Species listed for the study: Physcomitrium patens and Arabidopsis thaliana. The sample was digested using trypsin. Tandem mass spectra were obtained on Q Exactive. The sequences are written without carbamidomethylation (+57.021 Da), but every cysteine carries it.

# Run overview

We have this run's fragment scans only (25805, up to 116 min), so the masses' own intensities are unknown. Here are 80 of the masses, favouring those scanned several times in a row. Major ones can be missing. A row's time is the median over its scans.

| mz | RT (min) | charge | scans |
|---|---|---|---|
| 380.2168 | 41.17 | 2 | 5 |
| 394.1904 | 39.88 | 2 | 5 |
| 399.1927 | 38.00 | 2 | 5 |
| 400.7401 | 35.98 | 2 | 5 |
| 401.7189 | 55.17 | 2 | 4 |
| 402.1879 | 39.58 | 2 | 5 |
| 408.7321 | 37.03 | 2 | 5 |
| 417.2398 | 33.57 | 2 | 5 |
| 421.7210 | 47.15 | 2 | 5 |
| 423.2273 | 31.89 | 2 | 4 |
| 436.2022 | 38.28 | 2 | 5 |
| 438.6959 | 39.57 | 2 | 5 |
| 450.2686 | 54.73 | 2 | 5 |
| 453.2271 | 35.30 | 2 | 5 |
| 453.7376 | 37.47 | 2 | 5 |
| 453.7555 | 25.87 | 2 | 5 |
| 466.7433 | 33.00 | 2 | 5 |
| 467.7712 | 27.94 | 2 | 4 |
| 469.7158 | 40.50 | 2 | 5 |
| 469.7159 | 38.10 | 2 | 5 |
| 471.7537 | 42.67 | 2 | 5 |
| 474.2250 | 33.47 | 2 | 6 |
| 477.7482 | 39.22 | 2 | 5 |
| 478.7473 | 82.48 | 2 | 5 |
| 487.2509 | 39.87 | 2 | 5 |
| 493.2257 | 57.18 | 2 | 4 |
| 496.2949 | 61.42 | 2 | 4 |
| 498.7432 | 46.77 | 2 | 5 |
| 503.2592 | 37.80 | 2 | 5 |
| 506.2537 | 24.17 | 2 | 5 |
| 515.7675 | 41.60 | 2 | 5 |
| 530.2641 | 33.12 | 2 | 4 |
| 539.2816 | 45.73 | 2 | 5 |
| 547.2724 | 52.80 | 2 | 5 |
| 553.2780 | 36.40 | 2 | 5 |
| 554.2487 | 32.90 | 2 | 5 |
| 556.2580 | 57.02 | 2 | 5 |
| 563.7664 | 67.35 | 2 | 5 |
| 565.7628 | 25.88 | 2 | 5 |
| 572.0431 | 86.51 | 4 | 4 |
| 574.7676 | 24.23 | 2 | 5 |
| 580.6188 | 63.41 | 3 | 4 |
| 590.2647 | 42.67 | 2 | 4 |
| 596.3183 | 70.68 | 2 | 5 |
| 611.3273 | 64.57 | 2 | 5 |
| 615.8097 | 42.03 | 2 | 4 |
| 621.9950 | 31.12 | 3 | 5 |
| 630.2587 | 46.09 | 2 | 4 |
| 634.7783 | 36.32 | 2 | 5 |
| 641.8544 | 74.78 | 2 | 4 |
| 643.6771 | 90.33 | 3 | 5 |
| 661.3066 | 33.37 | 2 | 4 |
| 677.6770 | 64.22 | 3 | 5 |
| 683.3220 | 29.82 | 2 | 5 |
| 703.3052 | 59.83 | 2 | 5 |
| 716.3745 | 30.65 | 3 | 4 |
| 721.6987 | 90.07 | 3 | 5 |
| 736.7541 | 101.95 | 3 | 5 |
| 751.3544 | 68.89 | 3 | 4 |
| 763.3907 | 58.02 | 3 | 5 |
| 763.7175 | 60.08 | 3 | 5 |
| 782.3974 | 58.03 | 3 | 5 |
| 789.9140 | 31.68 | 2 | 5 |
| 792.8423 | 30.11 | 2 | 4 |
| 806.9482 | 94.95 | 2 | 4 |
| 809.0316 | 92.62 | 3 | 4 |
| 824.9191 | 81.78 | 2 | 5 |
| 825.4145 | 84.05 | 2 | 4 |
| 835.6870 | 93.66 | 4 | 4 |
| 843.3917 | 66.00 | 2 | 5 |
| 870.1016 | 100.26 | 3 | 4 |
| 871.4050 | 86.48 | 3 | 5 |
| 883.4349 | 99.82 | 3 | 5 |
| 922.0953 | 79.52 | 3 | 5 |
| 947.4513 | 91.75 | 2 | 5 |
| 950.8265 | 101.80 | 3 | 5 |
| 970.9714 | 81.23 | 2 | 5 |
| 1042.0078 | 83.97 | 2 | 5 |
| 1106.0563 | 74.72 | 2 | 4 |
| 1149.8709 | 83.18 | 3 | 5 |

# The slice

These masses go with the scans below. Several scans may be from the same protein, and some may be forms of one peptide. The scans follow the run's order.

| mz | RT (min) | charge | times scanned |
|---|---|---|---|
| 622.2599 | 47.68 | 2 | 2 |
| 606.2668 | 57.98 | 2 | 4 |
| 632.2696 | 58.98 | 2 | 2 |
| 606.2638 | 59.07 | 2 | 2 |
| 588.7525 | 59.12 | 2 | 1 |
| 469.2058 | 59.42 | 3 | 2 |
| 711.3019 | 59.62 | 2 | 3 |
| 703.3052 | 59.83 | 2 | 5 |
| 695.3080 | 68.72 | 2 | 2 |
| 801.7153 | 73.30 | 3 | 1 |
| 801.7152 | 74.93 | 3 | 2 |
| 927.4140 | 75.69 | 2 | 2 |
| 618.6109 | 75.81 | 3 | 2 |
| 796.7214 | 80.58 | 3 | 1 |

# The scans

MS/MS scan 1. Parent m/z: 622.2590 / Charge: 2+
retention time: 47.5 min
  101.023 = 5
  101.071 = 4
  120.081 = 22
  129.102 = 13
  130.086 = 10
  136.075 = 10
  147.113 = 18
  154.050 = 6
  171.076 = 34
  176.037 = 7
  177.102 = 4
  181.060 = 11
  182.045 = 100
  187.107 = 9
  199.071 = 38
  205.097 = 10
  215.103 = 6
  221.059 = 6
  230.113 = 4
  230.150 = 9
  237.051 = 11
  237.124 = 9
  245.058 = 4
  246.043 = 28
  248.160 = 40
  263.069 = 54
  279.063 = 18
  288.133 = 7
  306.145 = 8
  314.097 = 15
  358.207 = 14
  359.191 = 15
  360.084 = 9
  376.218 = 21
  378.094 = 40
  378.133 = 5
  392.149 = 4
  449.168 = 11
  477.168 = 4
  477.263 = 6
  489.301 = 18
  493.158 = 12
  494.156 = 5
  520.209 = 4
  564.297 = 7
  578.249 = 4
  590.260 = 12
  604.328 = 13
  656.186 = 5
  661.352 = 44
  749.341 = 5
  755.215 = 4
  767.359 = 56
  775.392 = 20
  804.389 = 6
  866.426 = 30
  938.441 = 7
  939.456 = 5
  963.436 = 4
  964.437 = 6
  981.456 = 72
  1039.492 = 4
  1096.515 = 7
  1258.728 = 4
Proposed sequence: DM[Oxidation]DVM[Dioxidation]DLQTK, probability 90%
Interpreted peaks: 101.071 Imm-Q, 129.102 y(1)-H2O, 130.086 y(1)-NH3, 147.113 y(1), 187.107 int. DV-CO, 199.071 b(2)-CH4SO, 215.103 int. DV, 230.113 int. QT, 230.150 y(2)-H2O, 245.058 b(2)-H2O, 248.160 y(2), 263.069 b(2), 279.063 int. M[Dioxidation]D, 314.097 b(3)-CH4SO, 358.207 y(3)-H2O, 359.191 y(3)-NH3, 360.084 b(3)-H2O, 376.218 y(3), 378.094 b(3), 378.133 int. DVM[Dioxidation], 392.149 int. M[Dioxidation]DL, 449.168 a(4), 477.168 b(4), 489.301 y(4), 493.158 int. DVM[Dioxidation]D, 520.209 int. M[Dioxidation]DLQ, 590.260 p-CH4SO^2, 604.328 y(5), 749.341 y(6)-H2O, 755.215 b(6), 767.359 y(6), 866.426 y(7), 963.436 y(8)-H2O, 981.456 y(8)

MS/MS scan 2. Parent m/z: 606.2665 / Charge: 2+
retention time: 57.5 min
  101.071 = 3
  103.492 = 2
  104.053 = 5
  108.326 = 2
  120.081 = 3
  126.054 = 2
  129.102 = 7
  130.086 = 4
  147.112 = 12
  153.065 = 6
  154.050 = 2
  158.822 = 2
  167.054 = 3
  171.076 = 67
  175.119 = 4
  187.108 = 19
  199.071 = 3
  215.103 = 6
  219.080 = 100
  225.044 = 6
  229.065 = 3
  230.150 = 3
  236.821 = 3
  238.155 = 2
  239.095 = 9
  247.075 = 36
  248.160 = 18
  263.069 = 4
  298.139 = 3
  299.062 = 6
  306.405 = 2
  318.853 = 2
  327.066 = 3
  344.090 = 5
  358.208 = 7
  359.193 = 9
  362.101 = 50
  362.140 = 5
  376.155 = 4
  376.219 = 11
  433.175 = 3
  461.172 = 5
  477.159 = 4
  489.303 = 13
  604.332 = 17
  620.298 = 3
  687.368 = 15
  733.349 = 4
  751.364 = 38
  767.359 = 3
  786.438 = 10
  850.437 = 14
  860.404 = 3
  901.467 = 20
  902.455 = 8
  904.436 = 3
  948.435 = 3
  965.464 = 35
Compared with scan 1, this peptide measures about 31.99 Da lighter. The peaks in common include that scan's y(1), y(2), y(3), y(4) and y(5).
Proposed sequence: DMDVM[Oxidation]DLQTK, probability 99%
Interpreted peaks: 101.071 Imm-Q, 104.053 Imm-M, 129.102 y(1)-H2O, 130.086 y(1)-NH3, 147.112 y(1), 187.108 int. DV-CO, 215.103 int. DV, 219.080 a(2), 229.065 b(2)-H2O, 230.150 y(2)-H2O, 247.075 b(2), 248.160 y(2), 263.069 int. M[Oxidation]D, 344.090 b(3)-H2O, 358.208 y(3)-H2O, 359.193 y(3)-NH3, 362.101 b(3), 362.140 int. DVM[Oxidation], 376.155 int. M[Oxidation]DL, 376.219 y(3), 433.175 a(4), 461.172 b(4), 489.303 y(4), 604.332 y(5), 687.368 y(6)-CH4SO, 733.349 y(6)-H2O, 751.364 y(6), 786.438 y(7)-CH4SO, 850.437 y(7), 901.467 y(8)-CH4SO, 948.435 y(8)-NH3, 965.464 y(8)

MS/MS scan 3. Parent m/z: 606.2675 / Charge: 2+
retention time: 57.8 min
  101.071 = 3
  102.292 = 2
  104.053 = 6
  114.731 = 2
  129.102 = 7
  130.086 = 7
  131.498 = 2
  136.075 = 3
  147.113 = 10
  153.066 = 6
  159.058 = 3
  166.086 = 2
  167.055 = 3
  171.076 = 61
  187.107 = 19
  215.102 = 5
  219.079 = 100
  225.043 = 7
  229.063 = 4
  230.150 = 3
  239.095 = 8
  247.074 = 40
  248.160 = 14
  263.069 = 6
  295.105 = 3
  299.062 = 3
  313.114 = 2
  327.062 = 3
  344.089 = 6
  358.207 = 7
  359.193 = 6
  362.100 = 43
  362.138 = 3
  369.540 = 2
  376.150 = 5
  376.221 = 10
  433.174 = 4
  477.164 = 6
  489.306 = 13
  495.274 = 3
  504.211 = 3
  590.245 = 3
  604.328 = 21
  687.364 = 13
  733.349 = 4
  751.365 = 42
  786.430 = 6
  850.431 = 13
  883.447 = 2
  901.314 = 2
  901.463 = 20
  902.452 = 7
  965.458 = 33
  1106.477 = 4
The same precursor as scan 2 and at about the same time. The peaks in common include scan 2's y(1), y(2), y(3), y(4), y(5), y(6), y(7) and y(8).
Proposed sequence: DMDVM[Oxidation]DLQTK, probability 99%
Interpreted peaks: 101.071 Imm-Q, 104.053 Imm-M, 129.102 y(1)-H2O, 130.086 y(1)-NH3, 147.113 y(1), 187.107 int. DV-CO, 215.102 int. DV, 219.079 a(2), 229.063 b(2)-H2O, 230.150 y(2)-H2O, 247.074 b(2), 248.160 y(2), 263.069 int. M[Oxidation]D, 344.089 b(3)-H2O, 358.207 y(3)-H2O, 359.193 y(3)-NH3, 362.100 b(3), 362.138 int. DVM[Oxidation], 376.150 int. M[Oxidation]DL, 376.221 y(3), 477.164 int. DVM[Oxidation]D, 489.306 y(4), 504.211 int. M[Oxidation]DLQ, 604.328 y(5), 687.364 y(6)-CH4SO, 733.349 y(6)-H2O, 751.365 y(6), 786.430 y(7)-CH4SO, 850.431 y(7), 901.463 y(8)-CH4SO, 965.458 y(8)

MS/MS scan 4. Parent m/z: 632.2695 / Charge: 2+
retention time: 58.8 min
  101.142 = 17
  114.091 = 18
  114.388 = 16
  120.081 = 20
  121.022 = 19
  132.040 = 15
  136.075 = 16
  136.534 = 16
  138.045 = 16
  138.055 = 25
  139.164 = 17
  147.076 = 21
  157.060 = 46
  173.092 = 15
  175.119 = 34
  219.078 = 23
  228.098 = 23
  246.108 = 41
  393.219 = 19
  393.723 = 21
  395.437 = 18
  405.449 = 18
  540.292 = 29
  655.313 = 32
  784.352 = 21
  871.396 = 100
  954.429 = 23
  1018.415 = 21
Proposed sequence: SSAM[Oxidation]SEDFAFR, probability 99%
Interpreted peaks: 120.081 Imm-F, 147.076 a(2), 157.060 b(2)-H2O, 175.119 y(1), 219.078 int. AM[Oxidation], 228.098 b(3)-H2O, 246.108 b(3), 393.219 y(3), 540.292 y(4), 655.313 y(5), 784.352 y(6), 871.396 y(7), 954.429 y(8)-CH4SO, 1018.415 y(8)

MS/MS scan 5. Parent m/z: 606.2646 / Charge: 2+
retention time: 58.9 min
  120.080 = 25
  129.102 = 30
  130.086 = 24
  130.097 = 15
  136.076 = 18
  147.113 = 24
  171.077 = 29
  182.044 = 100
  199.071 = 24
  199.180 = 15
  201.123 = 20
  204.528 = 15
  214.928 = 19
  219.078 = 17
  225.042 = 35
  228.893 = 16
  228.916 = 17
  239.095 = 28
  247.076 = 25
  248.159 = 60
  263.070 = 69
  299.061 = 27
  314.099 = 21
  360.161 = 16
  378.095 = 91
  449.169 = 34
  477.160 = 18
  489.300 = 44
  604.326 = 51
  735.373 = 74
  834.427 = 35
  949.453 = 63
The same precursor as scan 2. A modification may sit on another residue here, which would move the fragments between the two sites. Shared peaks include that scan's y(1), y(2), y(4) and y(5).
Proposed sequence: DM[Oxidation]DVMDLQTK, probability 99%
Interpreted peaks: 129.102 y(1)-H2O, 130.086 y(1)-NH3, 147.113 y(1), 199.071 b(2)-CH4SO, 219.078 int. MD-CO, 247.076 int. MD, 248.159 y(2), 263.070 b(2), 314.099 b(3)-CH4SO, 378.095 b(3), 449.169 a(4), 477.160 b(4), 489.300 y(4), 604.326 y(5), 735.373 y(6), 834.427 y(7), 949.453 y(8)

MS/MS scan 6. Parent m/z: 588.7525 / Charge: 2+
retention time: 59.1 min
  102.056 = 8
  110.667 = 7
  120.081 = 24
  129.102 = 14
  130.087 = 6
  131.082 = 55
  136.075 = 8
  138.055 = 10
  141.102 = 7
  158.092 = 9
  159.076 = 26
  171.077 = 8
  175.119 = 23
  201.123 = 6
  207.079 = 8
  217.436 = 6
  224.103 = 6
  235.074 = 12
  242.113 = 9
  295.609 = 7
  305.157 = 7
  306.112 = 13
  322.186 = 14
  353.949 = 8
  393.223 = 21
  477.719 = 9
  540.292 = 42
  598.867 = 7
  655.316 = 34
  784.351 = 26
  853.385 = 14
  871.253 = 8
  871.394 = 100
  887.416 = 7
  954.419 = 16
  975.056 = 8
Compared with scan 4, this peptide measures about 87.03 Da lighter. Shared peaks include scan 4's y(1), y(3), y(4), y(5) and y(7). Shifted by that mass: scan 4's b(3) to 159.076 (b(2) here).
Proposed sequence: SAM[Oxidation]SEDFAFR, probability 99%
Interpreted peaks: 102.056 Imm-E, 120.081 Imm-F, 131.082 a(2), 158.092 y(1)-NH3, 159.076 b(2), 175.119 y(1), 207.079 int. M[Oxidation]S-CO, 235.074 int. M[Oxidation]S, 242.113 b(3)-CH4SO, 305.157 y(2)-NH3, 306.112 b(3), 322.186 y(2), 393.223 y(3), 540.292 y(4), 655.316 y(5), 853.385 y(7)-H2O, 871.394 y(7)

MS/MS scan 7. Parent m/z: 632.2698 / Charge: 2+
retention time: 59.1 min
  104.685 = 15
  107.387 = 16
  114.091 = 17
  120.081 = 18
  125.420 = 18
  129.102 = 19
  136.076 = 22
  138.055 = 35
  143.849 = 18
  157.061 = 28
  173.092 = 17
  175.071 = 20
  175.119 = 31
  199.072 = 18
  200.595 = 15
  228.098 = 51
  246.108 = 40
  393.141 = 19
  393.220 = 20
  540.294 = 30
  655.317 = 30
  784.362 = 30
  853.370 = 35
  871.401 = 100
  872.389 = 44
The same precursor as scan 4 and at about the same time. Shared peaks include scan 4's b(3), y(1), y(3), y(4), y(5), y(6) and y(7).
Proposed sequence: SSAM[Oxidation]SEDFAFR, probability 99%
Interpreted peaks: 120.081 Imm-F, 157.061 b(2)-H2O, 175.071 b(2), 175.119 y(1), 228.098 b(3)-H2O, 246.108 b(3), 393.141 b(4), 393.220 y(3), 540.294 y(4), 655.317 y(5), 784.362 y(6), 853.370 y(7)-H2O, 871.401 y(7)

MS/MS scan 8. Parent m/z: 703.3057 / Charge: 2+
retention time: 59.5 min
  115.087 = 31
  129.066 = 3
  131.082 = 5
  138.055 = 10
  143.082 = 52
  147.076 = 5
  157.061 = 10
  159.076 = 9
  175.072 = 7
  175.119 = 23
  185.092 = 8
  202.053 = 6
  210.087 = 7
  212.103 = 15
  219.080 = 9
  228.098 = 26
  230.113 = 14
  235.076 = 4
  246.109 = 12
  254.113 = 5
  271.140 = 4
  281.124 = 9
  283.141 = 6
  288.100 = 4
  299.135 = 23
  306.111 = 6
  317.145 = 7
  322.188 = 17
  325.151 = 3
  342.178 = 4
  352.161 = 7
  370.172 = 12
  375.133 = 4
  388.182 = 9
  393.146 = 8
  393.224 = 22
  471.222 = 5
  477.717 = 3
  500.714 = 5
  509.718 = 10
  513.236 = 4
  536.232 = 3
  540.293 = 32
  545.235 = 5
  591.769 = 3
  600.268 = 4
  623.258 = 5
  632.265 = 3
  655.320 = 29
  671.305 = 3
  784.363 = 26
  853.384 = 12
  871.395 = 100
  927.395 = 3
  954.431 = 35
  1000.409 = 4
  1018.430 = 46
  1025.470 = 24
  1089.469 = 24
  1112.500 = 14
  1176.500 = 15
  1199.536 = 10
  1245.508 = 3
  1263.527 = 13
Compared with scan 7, this peptide measures about 142.07 Da heavier. Recurring here: that scan's y(1), y(3), y(4), y(5), y(6) and y(7). Shifted by that mass: scan 7's b(2) to 317.145 (b(4) here), b(3) to 388.182 (b(5) here).
Proposed sequence: AASSAM[Oxidation]SEDFAFR, probability 99%
Interpreted peaks: 115.087 a(2), 131.082 int. AS-CO, 143.082 b(2), 147.076 int. SS-CO, 157.061 int. SS-H2O, 159.076 int. AS, 175.072 int. SS, 175.119 y(1), 212.103 b(3)-H2O, 219.080 int. AM[Oxidation], 228.098 int. ASS-H2O, 230.113 b(3), 235.076 int. M[Oxidation]S, 246.109 int. ASS, 288.100 int. SAM[Oxidation]-H2O, 299.135 b(4)-H2O, 306.111 int. SAM[Oxidation], 317.145 b(4), 322.188 y(2), 370.172 b(5)-H2O, 388.182 b(5), 393.146 int. SSAM[Oxidation], 393.224 y(3), 471.222 b(6)-CH4SO, 477.717 y(8)-CH4SO^2, 500.714 y(8)-H2O^2, 509.718 y(8)^2, 513.236 y(9)-CH4SO^2, 536.232 y(9)-H2O^2, 540.293 y(4), 545.235 y(9)^2, 600.268 y(11)-CH4SO^2, 623.258 y(11)-H2O^2, 632.265 y(11)^2, 655.320 y(5), 671.305 p-CH4SO^2, 784.363 y(6), 853.384 y(7)-H2O, 871.395 y(7), 954.431 y(8)-CH4SO, 1018.430 y(8), 1025.470 y(9)-CH4SO, 1089.469 y(9), 1112.500 y(10)-CH4SO, 1176.500 y(10), 1199.536 y(11)-CH4SO, 1263.527 y(11)

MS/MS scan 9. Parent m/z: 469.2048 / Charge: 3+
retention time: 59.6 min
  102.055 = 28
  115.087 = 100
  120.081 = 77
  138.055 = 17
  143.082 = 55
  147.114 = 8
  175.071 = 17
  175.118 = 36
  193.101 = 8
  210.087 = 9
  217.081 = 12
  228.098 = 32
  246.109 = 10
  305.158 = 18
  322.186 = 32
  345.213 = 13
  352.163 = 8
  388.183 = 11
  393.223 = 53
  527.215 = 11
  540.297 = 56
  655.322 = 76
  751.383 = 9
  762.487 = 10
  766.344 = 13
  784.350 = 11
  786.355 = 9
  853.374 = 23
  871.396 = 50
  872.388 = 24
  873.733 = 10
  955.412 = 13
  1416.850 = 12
Same neutral mass as scan 8, in a different charge state and at about the same time. The peaks in common include that scan's b(5), y(1), y(2), y(3), y(4), y(5), y(6) and y(7).
Proposed sequence: AASSAM[Oxidation]SEDFAFR, probability 99%
Interpreted peaks: 102.055 Imm-E, 115.087 a(2), 120.081 Imm-F, 143.082 b(2), 175.071 int. SS, 175.118 y(1), 217.081 int. SE, 228.098 int. ASS-H2O, 246.109 int. ASS, 305.158 y(2)-NH3, 322.186 y(2), 388.183 b(5), 393.223 y(3), 540.297 y(4), 655.322 y(5), 766.344 y(6)-H2O, 784.350 y(6), 853.374 y(7)-H2O, 871.396 y(7)

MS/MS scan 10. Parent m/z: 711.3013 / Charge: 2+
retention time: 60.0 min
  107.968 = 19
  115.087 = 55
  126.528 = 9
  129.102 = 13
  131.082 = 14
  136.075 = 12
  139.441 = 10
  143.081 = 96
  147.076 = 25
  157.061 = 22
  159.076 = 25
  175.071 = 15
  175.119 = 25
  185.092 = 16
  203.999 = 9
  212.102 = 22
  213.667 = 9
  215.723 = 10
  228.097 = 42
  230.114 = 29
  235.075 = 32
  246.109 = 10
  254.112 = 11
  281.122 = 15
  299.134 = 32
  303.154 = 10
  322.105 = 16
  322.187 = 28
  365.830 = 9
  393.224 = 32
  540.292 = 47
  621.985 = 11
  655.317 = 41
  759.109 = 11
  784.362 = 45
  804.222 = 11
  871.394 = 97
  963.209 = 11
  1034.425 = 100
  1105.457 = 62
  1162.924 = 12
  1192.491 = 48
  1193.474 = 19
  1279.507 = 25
Compared with scan 8, the neutral mass is about 15.99 Da heavier. Recurring here: that scan's b(3), y(1), y(2), y(3), y(4), y(5), y(6) and y(7). Moved by the same mass: scan 8's y(8) to 1034.425, y(9) to 1105.457, y(10) to 1192.491.
Proposed sequence: AASSAM[Dioxidation]SEDFAFR, probability 90%
Interpreted peaks: 115.087 a(2), 131.082 int. AS-CO, 143.081 b(2), 147.076 int. SS-CO, 157.061 int. SS-H2O, 159.076 int. AS, 175.071 int. SS, 175.119 y(1), 212.102 b(3)-H2O, 228.097 int. ASS-H2O, 230.114 b(3), 235.075 int. AM[Dioxidation], 246.109 int. ASS, 299.134 b(4)-H2O, 322.105 int. SAM[Dioxidation], 322.187 y(2), 393.224 y(3), 540.292 y(4), 655.317 y(5), 784.362 y(6), 871.394 y(7), 1034.425 y(8), 1105.457 y(9), 1192.491 y(10)

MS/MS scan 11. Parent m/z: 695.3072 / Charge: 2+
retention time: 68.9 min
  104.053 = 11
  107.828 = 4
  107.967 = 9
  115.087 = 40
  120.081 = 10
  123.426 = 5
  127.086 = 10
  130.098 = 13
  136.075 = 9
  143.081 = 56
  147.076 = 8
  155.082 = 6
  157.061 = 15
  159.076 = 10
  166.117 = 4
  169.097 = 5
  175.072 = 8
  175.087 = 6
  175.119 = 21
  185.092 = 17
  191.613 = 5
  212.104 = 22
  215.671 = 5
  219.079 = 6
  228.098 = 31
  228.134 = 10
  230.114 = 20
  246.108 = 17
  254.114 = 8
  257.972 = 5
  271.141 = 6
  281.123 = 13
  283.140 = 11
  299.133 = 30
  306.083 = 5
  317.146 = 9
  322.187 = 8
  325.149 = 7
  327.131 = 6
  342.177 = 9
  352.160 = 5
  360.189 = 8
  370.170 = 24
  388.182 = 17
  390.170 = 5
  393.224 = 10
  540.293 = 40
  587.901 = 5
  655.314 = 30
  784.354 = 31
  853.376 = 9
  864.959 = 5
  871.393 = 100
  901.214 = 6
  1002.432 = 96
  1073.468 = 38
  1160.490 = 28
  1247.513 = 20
Compared with scan 9, the neutral mass is about 15.99 Da lighter. Recurring here: scan 9's b(5), y(1), y(2), y(3), y(4), y(5), y(6) and y(7).
Proposed sequence: AASSAMSEDFAFR, probability 99%
Interpreted peaks: 104.053 Imm-M, 115.087 a(2), 120.081 Imm-F, 143.081 b(2), 147.076 int. SS-CO, 157.061 int. SS-H2O, 159.076 int. AS, 175.072 int. SS, 175.119 y(1), 212.104 b(3)-H2O, 219.079 int. MS, 228.098 int. ASS-H2O, 230.114 b(3), 246.108 int. ASS, 299.133 b(4)-H2O, 317.146 b(4), 322.187 y(2), 360.189 a(5), 370.170 b(5)-H2O, 388.182 b(5), 393.224 y(3), 540.293 y(4), 655.314 y(5), 784.354 y(6), 853.376 y(7)-H2O, 871.393 y(7), 1002.432 y(8), 1073.468 y(9), 1160.490 y(10)

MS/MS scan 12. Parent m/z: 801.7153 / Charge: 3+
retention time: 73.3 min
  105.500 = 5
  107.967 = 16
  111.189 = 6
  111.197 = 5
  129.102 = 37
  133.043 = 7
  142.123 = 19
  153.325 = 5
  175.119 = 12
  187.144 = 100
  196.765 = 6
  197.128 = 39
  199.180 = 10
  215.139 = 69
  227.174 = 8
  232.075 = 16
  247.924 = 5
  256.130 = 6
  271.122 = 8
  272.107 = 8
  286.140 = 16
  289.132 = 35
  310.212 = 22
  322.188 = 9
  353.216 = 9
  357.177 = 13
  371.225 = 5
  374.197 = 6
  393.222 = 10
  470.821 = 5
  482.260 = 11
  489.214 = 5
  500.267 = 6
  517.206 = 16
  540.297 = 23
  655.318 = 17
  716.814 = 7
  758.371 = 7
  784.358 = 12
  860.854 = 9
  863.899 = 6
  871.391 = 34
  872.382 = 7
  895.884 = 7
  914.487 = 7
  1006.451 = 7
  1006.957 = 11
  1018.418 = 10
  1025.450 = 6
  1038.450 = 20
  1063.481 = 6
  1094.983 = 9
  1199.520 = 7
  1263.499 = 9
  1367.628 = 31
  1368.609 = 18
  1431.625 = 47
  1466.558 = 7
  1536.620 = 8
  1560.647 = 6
Compared with scan 7, this peptide measures about 1139.60 Da heavier. Shared peaks include that scan's y(1), y(3), y(4), y(5), y(6) and y(7).
Proposed sequence: ITIN[Deamidated]GLACKPASSAM[Oxidation]SEDFAFR, probability 95%
Interpreted peaks: 133.043 Imm-C(cam), 175.119 y(1), 187.144 a(2), 197.128 b(2)-H2O, 215.139 b(2), 232.075 int. AC, 256.130 int. PAS, 286.140 int. IN[Deamidated]G, 289.132 int. CK, 310.212 b(3)-H2O, 322.188 y(2), 357.177 int. N[Deamidated]GLA, 393.222 y(3), 482.260 b(5)-H2O, 500.267 b(5), 540.297 y(4), 655.318 y(5), 758.371 b(15)-NH3^2, 784.358 y(6), 871.391 y(7), 895.884 y(16)^2, 1006.451 y(19)-CH4SO^2, 1006.957 y(19)-CH4SO^2 iso1, 1018.418 y(8), 1038.450 y(19)^2, 1094.983 y(20)^2, 1199.520 y(11)-CH4SO, 1431.625 y(13)

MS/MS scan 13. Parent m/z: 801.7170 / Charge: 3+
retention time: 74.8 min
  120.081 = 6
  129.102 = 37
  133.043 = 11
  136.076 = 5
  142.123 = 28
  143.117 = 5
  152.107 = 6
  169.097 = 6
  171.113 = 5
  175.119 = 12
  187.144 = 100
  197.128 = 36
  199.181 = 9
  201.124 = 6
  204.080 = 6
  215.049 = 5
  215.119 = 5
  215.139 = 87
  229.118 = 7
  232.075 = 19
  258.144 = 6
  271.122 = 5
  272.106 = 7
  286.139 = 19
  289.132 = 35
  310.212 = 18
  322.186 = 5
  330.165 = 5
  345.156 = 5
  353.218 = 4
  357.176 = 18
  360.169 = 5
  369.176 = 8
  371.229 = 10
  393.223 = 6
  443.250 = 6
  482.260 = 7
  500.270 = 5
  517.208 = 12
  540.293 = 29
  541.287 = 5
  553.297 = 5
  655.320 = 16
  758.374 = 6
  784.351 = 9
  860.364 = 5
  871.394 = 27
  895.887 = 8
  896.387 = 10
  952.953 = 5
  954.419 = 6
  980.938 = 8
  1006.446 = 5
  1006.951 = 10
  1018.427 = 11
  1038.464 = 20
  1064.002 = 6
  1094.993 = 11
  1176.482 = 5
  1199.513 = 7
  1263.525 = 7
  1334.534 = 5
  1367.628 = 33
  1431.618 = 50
The same precursor as scan 12. Recurring here: scan 12's y(5), y(6), y(7), y(8), y(13), y(16)^2, y(19)^2 and y(20)^2.
Proposed sequence: ITIN[Deamidated]GLACKPASSAM[Oxidation]SEDFAFR, probability 99%
Interpreted peaks: 120.081 Imm-F, 133.043 Imm-C(cam), 143.117 int. GL-CO, 169.097 int. PA, 171.113 int. GL, 175.119 y(1), 187.144 a(2), 197.128 b(2)-H2O, 201.124 int. IN[Deamidated]-CO, 204.080 int. AC-CO, 215.139 b(2), 229.118 int. IN[Deamidated], 232.075 int. AC, 286.139 int. IN[Deamidated]G, 289.132 int. CK, 310.212 b(3)-H2O, 322.186 y(2), 330.165 int. TIN[Deamidated], 345.156 int. LAC, 357.176 int. N[Deamidated]GLA, 360.169 int. ACK, 393.223 y(3), 443.250 b(4), 482.260 b(5)-H2O, 500.270 b(5), 540.293 y(4), 655.320 y(5), 758.374 b(15)-NH3^2, 784.351 y(6), 860.364 y(15)^2, 871.394 y(7), 895.887 y(16)^2, 896.387 y(16)^2 iso1, 980.938 y(18)^2, 1018.427 y(8), 1038.464 y(19)^2, 1094.993 y(20)^2, 1176.482 y(10), 1263.525 y(11), 1431.618 y(13)

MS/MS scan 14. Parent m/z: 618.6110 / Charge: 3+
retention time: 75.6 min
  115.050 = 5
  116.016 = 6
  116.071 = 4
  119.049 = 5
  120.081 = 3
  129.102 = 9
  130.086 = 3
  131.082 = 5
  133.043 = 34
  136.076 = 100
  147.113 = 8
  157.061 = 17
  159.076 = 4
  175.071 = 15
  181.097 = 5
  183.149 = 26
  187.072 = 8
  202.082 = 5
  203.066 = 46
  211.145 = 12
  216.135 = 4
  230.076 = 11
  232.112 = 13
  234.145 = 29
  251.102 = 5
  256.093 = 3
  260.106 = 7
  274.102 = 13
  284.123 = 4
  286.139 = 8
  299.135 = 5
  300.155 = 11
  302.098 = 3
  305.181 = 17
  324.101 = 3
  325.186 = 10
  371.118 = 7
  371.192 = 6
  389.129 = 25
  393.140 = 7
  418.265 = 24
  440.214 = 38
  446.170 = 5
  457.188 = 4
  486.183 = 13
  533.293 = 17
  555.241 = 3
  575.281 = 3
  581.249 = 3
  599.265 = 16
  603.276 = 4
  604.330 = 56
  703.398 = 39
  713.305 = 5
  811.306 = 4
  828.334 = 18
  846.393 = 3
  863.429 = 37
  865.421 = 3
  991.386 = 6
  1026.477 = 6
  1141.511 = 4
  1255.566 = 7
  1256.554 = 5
Proposed sequence: SDADPINDYCVADLASK, probability 99%
Interpreted peaks: 129.102 y(1)-H2O, 130.086 y(1)-NH3, 131.082 int. AS-CO, 133.043 Imm-C(cam), 136.076 Imm-Y, 147.113 y(1), 159.076 int. AS, 175.071 a(2), 183.149 int. PI-CO, 187.072 int. DA, 202.082 int. ND-CO, 203.066 b(2), 211.145 int. PI, 216.135 y(2)-H2O, 230.076 int. ND, 232.112 int. CV-CO, 234.145 y(2), 256.093 b(3)-H2O, 260.106 int. CV, 274.102 b(3), 284.123 int. ADP, 286.139 int. VAD, 300.155 int. ADL, 302.098 int. DAD, 305.181 y(3), 324.101 int. YC, 325.186 int. PIN, 371.118 b(4)-H2O, 371.192 int. ADLA, 389.129 b(4), 393.140 int. NDY, 418.265 y(4), 440.214 int. DPIN, 446.170 int. CVAD, 486.183 b(5), 533.293 y(5), 581.249 b(6)-H2O, 599.265 b(6), 603.276 int. PINDY, 604.330 y(6), 703.398 y(7), 713.305 b(7), 811.306 b(8)-NH3, 828.334 b(8), 846.393 y(8)-NH3, 863.429 y(8), 1141.511 y(10), 1255.566 y(11)

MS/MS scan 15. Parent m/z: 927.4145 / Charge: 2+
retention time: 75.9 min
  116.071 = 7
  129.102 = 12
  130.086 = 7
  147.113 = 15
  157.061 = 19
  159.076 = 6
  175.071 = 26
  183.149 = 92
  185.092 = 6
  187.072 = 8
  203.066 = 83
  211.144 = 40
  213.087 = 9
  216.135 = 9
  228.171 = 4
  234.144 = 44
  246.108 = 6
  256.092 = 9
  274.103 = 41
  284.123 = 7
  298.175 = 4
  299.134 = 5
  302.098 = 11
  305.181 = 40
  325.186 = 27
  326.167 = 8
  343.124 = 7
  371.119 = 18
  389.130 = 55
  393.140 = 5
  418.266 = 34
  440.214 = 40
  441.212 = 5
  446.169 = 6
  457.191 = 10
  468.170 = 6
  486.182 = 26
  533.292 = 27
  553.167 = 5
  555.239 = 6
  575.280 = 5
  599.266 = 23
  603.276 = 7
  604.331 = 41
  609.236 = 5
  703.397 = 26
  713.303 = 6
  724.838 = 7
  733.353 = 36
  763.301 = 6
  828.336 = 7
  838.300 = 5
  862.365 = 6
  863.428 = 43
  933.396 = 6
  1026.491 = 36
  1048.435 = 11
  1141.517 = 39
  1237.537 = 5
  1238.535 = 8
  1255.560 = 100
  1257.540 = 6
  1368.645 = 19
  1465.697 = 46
The same neutral mass as scan 14, in a different charge state and at about the same time. The peaks in common include that scan's y(3), y(4), y(5), y(6), y(7), y(8), y(10) and y(11).
Proposed sequence: SDADPINDYCVADLASK, probability 99%
Interpreted peaks: 129.102 y(1)-H2O, 130.086 y(1)-NH3, 147.113 y(1), 159.076 int. AS, 175.071 a(2), 183.149 int. PI-CO, 185.092 int. DP-CO, 187.072 int. DA, 203.066 b(2), 211.144 int. PI, 213.087 int. DP, 216.135 y(2)-H2O, 234.144 y(2), 246.108 a(3), 256.092 b(3)-H2O, 274.103 b(3), 284.123 int. ADP, 302.098 int. DAD, 305.181 y(3), 325.186 int. PIN, 371.119 b(4)-H2O, 389.130 b(4), 393.140 int. NDY, 418.266 y(4), 440.214 int. DPIN, 446.169 int. CVAD, 468.170 b(5)-H2O, 486.182 b(5), 533.292 y(5), 553.167 int. NDYC, 599.266 b(6), 603.276 int. PINDY, 604.331 y(6), 703.397 y(7), 713.303 b(7), 724.838 y(13)-NH3^2, 733.353 y(13)^2, 828.336 b(8), 863.428 y(8), 1026.491 y(9), 1141.517 y(10), 1238.535 y(11)-NH3, 1255.560 y(11), 1368.645 y(12), 1465.697 y(13)

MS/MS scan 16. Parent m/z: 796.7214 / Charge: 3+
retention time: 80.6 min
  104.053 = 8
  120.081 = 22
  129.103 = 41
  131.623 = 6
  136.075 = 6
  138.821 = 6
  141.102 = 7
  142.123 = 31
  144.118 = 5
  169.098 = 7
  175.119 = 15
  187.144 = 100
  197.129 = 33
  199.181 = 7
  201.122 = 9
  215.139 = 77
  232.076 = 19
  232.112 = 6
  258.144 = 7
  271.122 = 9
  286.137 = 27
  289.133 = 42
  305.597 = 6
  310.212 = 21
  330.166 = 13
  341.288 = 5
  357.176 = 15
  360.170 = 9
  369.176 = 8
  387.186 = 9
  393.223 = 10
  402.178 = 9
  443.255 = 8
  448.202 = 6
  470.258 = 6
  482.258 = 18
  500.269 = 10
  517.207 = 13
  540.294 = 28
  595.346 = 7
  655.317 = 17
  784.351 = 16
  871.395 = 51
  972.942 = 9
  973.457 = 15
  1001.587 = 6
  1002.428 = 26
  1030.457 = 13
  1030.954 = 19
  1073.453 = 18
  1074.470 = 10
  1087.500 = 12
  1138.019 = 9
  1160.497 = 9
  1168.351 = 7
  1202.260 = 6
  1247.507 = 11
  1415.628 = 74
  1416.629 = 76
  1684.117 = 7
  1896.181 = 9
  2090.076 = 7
Proposed sequence: ITIN[Deamidated]GLACKPASSAMSEDFAFR with an M+1 precursor, probability 90%
Interpreted peaks: 104.053 Imm-M, 120.081 Imm-F, 141.102 int. PA-CO, 169.098 int. PA, 175.119 y(1), 187.144 a(2), 197.129 b(2)-H2O, 215.139 b(2), 232.076 int. AC, 286.137 int. IN[Deamidated]G, 289.133 int. CK, 310.212 b(3)-H2O, 330.166 int. TIN[Deamidated], 357.176 int. N[Deamidated]GLA, 360.170 int. ACK, 387.186 int. TIN[Deamidated]G, 393.223 y(3), 402.178 int. GLAC, 443.255 b(4), 482.258 b(5)-H2O, 500.269 b(5), 540.294 y(4), 595.346 b(6)-H2O, 655.317 y(5), 784.351 y(6), 871.395 y(7), 972.942 y(18)^2, 1002.428 y(8), 1030.457 y(19)^2, 1030.954 y(19)^2 iso1, 1073.453 y(9), 1160.497 y(10), 1415.628 y(13), 1416.629 y(13) iso1

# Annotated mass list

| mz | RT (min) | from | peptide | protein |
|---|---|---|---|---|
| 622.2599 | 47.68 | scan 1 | DM[Oxidation]DVM[Dioxidation]DLQTK | Germin-like protein (A0A2K1IHT4) |
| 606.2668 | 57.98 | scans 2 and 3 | DMDVM[Oxidation]DLQTK | Germin-like protein (A0A2K1IHT4) |
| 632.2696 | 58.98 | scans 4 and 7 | SSAM[Oxidation]SEDFAFR | Germin-like protein (A0A2K1IHT4) |
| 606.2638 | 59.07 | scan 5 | DM[Oxidation]DVMDLQTK | Germin-like protein (A0A2K1IHT4) |
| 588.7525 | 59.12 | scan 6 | SAM[Oxidation]SEDFAFR | Germin-like protein (A0A2K1IHT4) |
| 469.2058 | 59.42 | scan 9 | AASSAM[Oxidation]SEDFAFR | a variant or close relative of Germin-like protein (A0A2K1IHT4) |
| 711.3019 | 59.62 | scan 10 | AASSAM[Dioxidation]SEDFAFR | a variant or close relative of Germin-like protein (A0A2K1IHT4) |
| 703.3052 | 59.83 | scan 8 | AASSAM[Oxidation]SEDFAFR | a variant or close relative of Germin-like protein (A0A2K1IHT4) |
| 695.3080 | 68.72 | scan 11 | AASSAMSEDFAFR | a variant or close relative of Germin-like protein (A0A2K1IHT4) |
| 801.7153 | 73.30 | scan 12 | ITIN[Deamidated]GLACKPASSAM[Oxidation]SEDFAFR | Germin-like protein (A0A2K1IHT4) |
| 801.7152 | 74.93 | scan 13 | ITIN[Deamidated]GLACKPASSAM[Oxidation]SEDFAFR | Germin-like protein (A0A2K1IHT4) |
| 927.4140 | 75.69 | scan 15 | SDADPINDYCVADLASK | Germin-like protein (A0A2K1IHT4) |
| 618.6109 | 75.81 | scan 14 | SDADPINDYCVADLASK | Germin-like protein (A0A2K1IHT4) |
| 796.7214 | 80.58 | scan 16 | ITIN[Deamidated]GLACKPASSAMSEDFAFR with an M+1 precursor | Germin-like protein (A0A2K1IHT4) |

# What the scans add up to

- Scans 1, 2, 3, 4, 5, 6, 7, 8, 9, 10, 11, 12, 13, 14, 15 and 16: 6 peptides of Germin-like protein (LOC112275621, A0A2K1IHT4) or of its close relatives.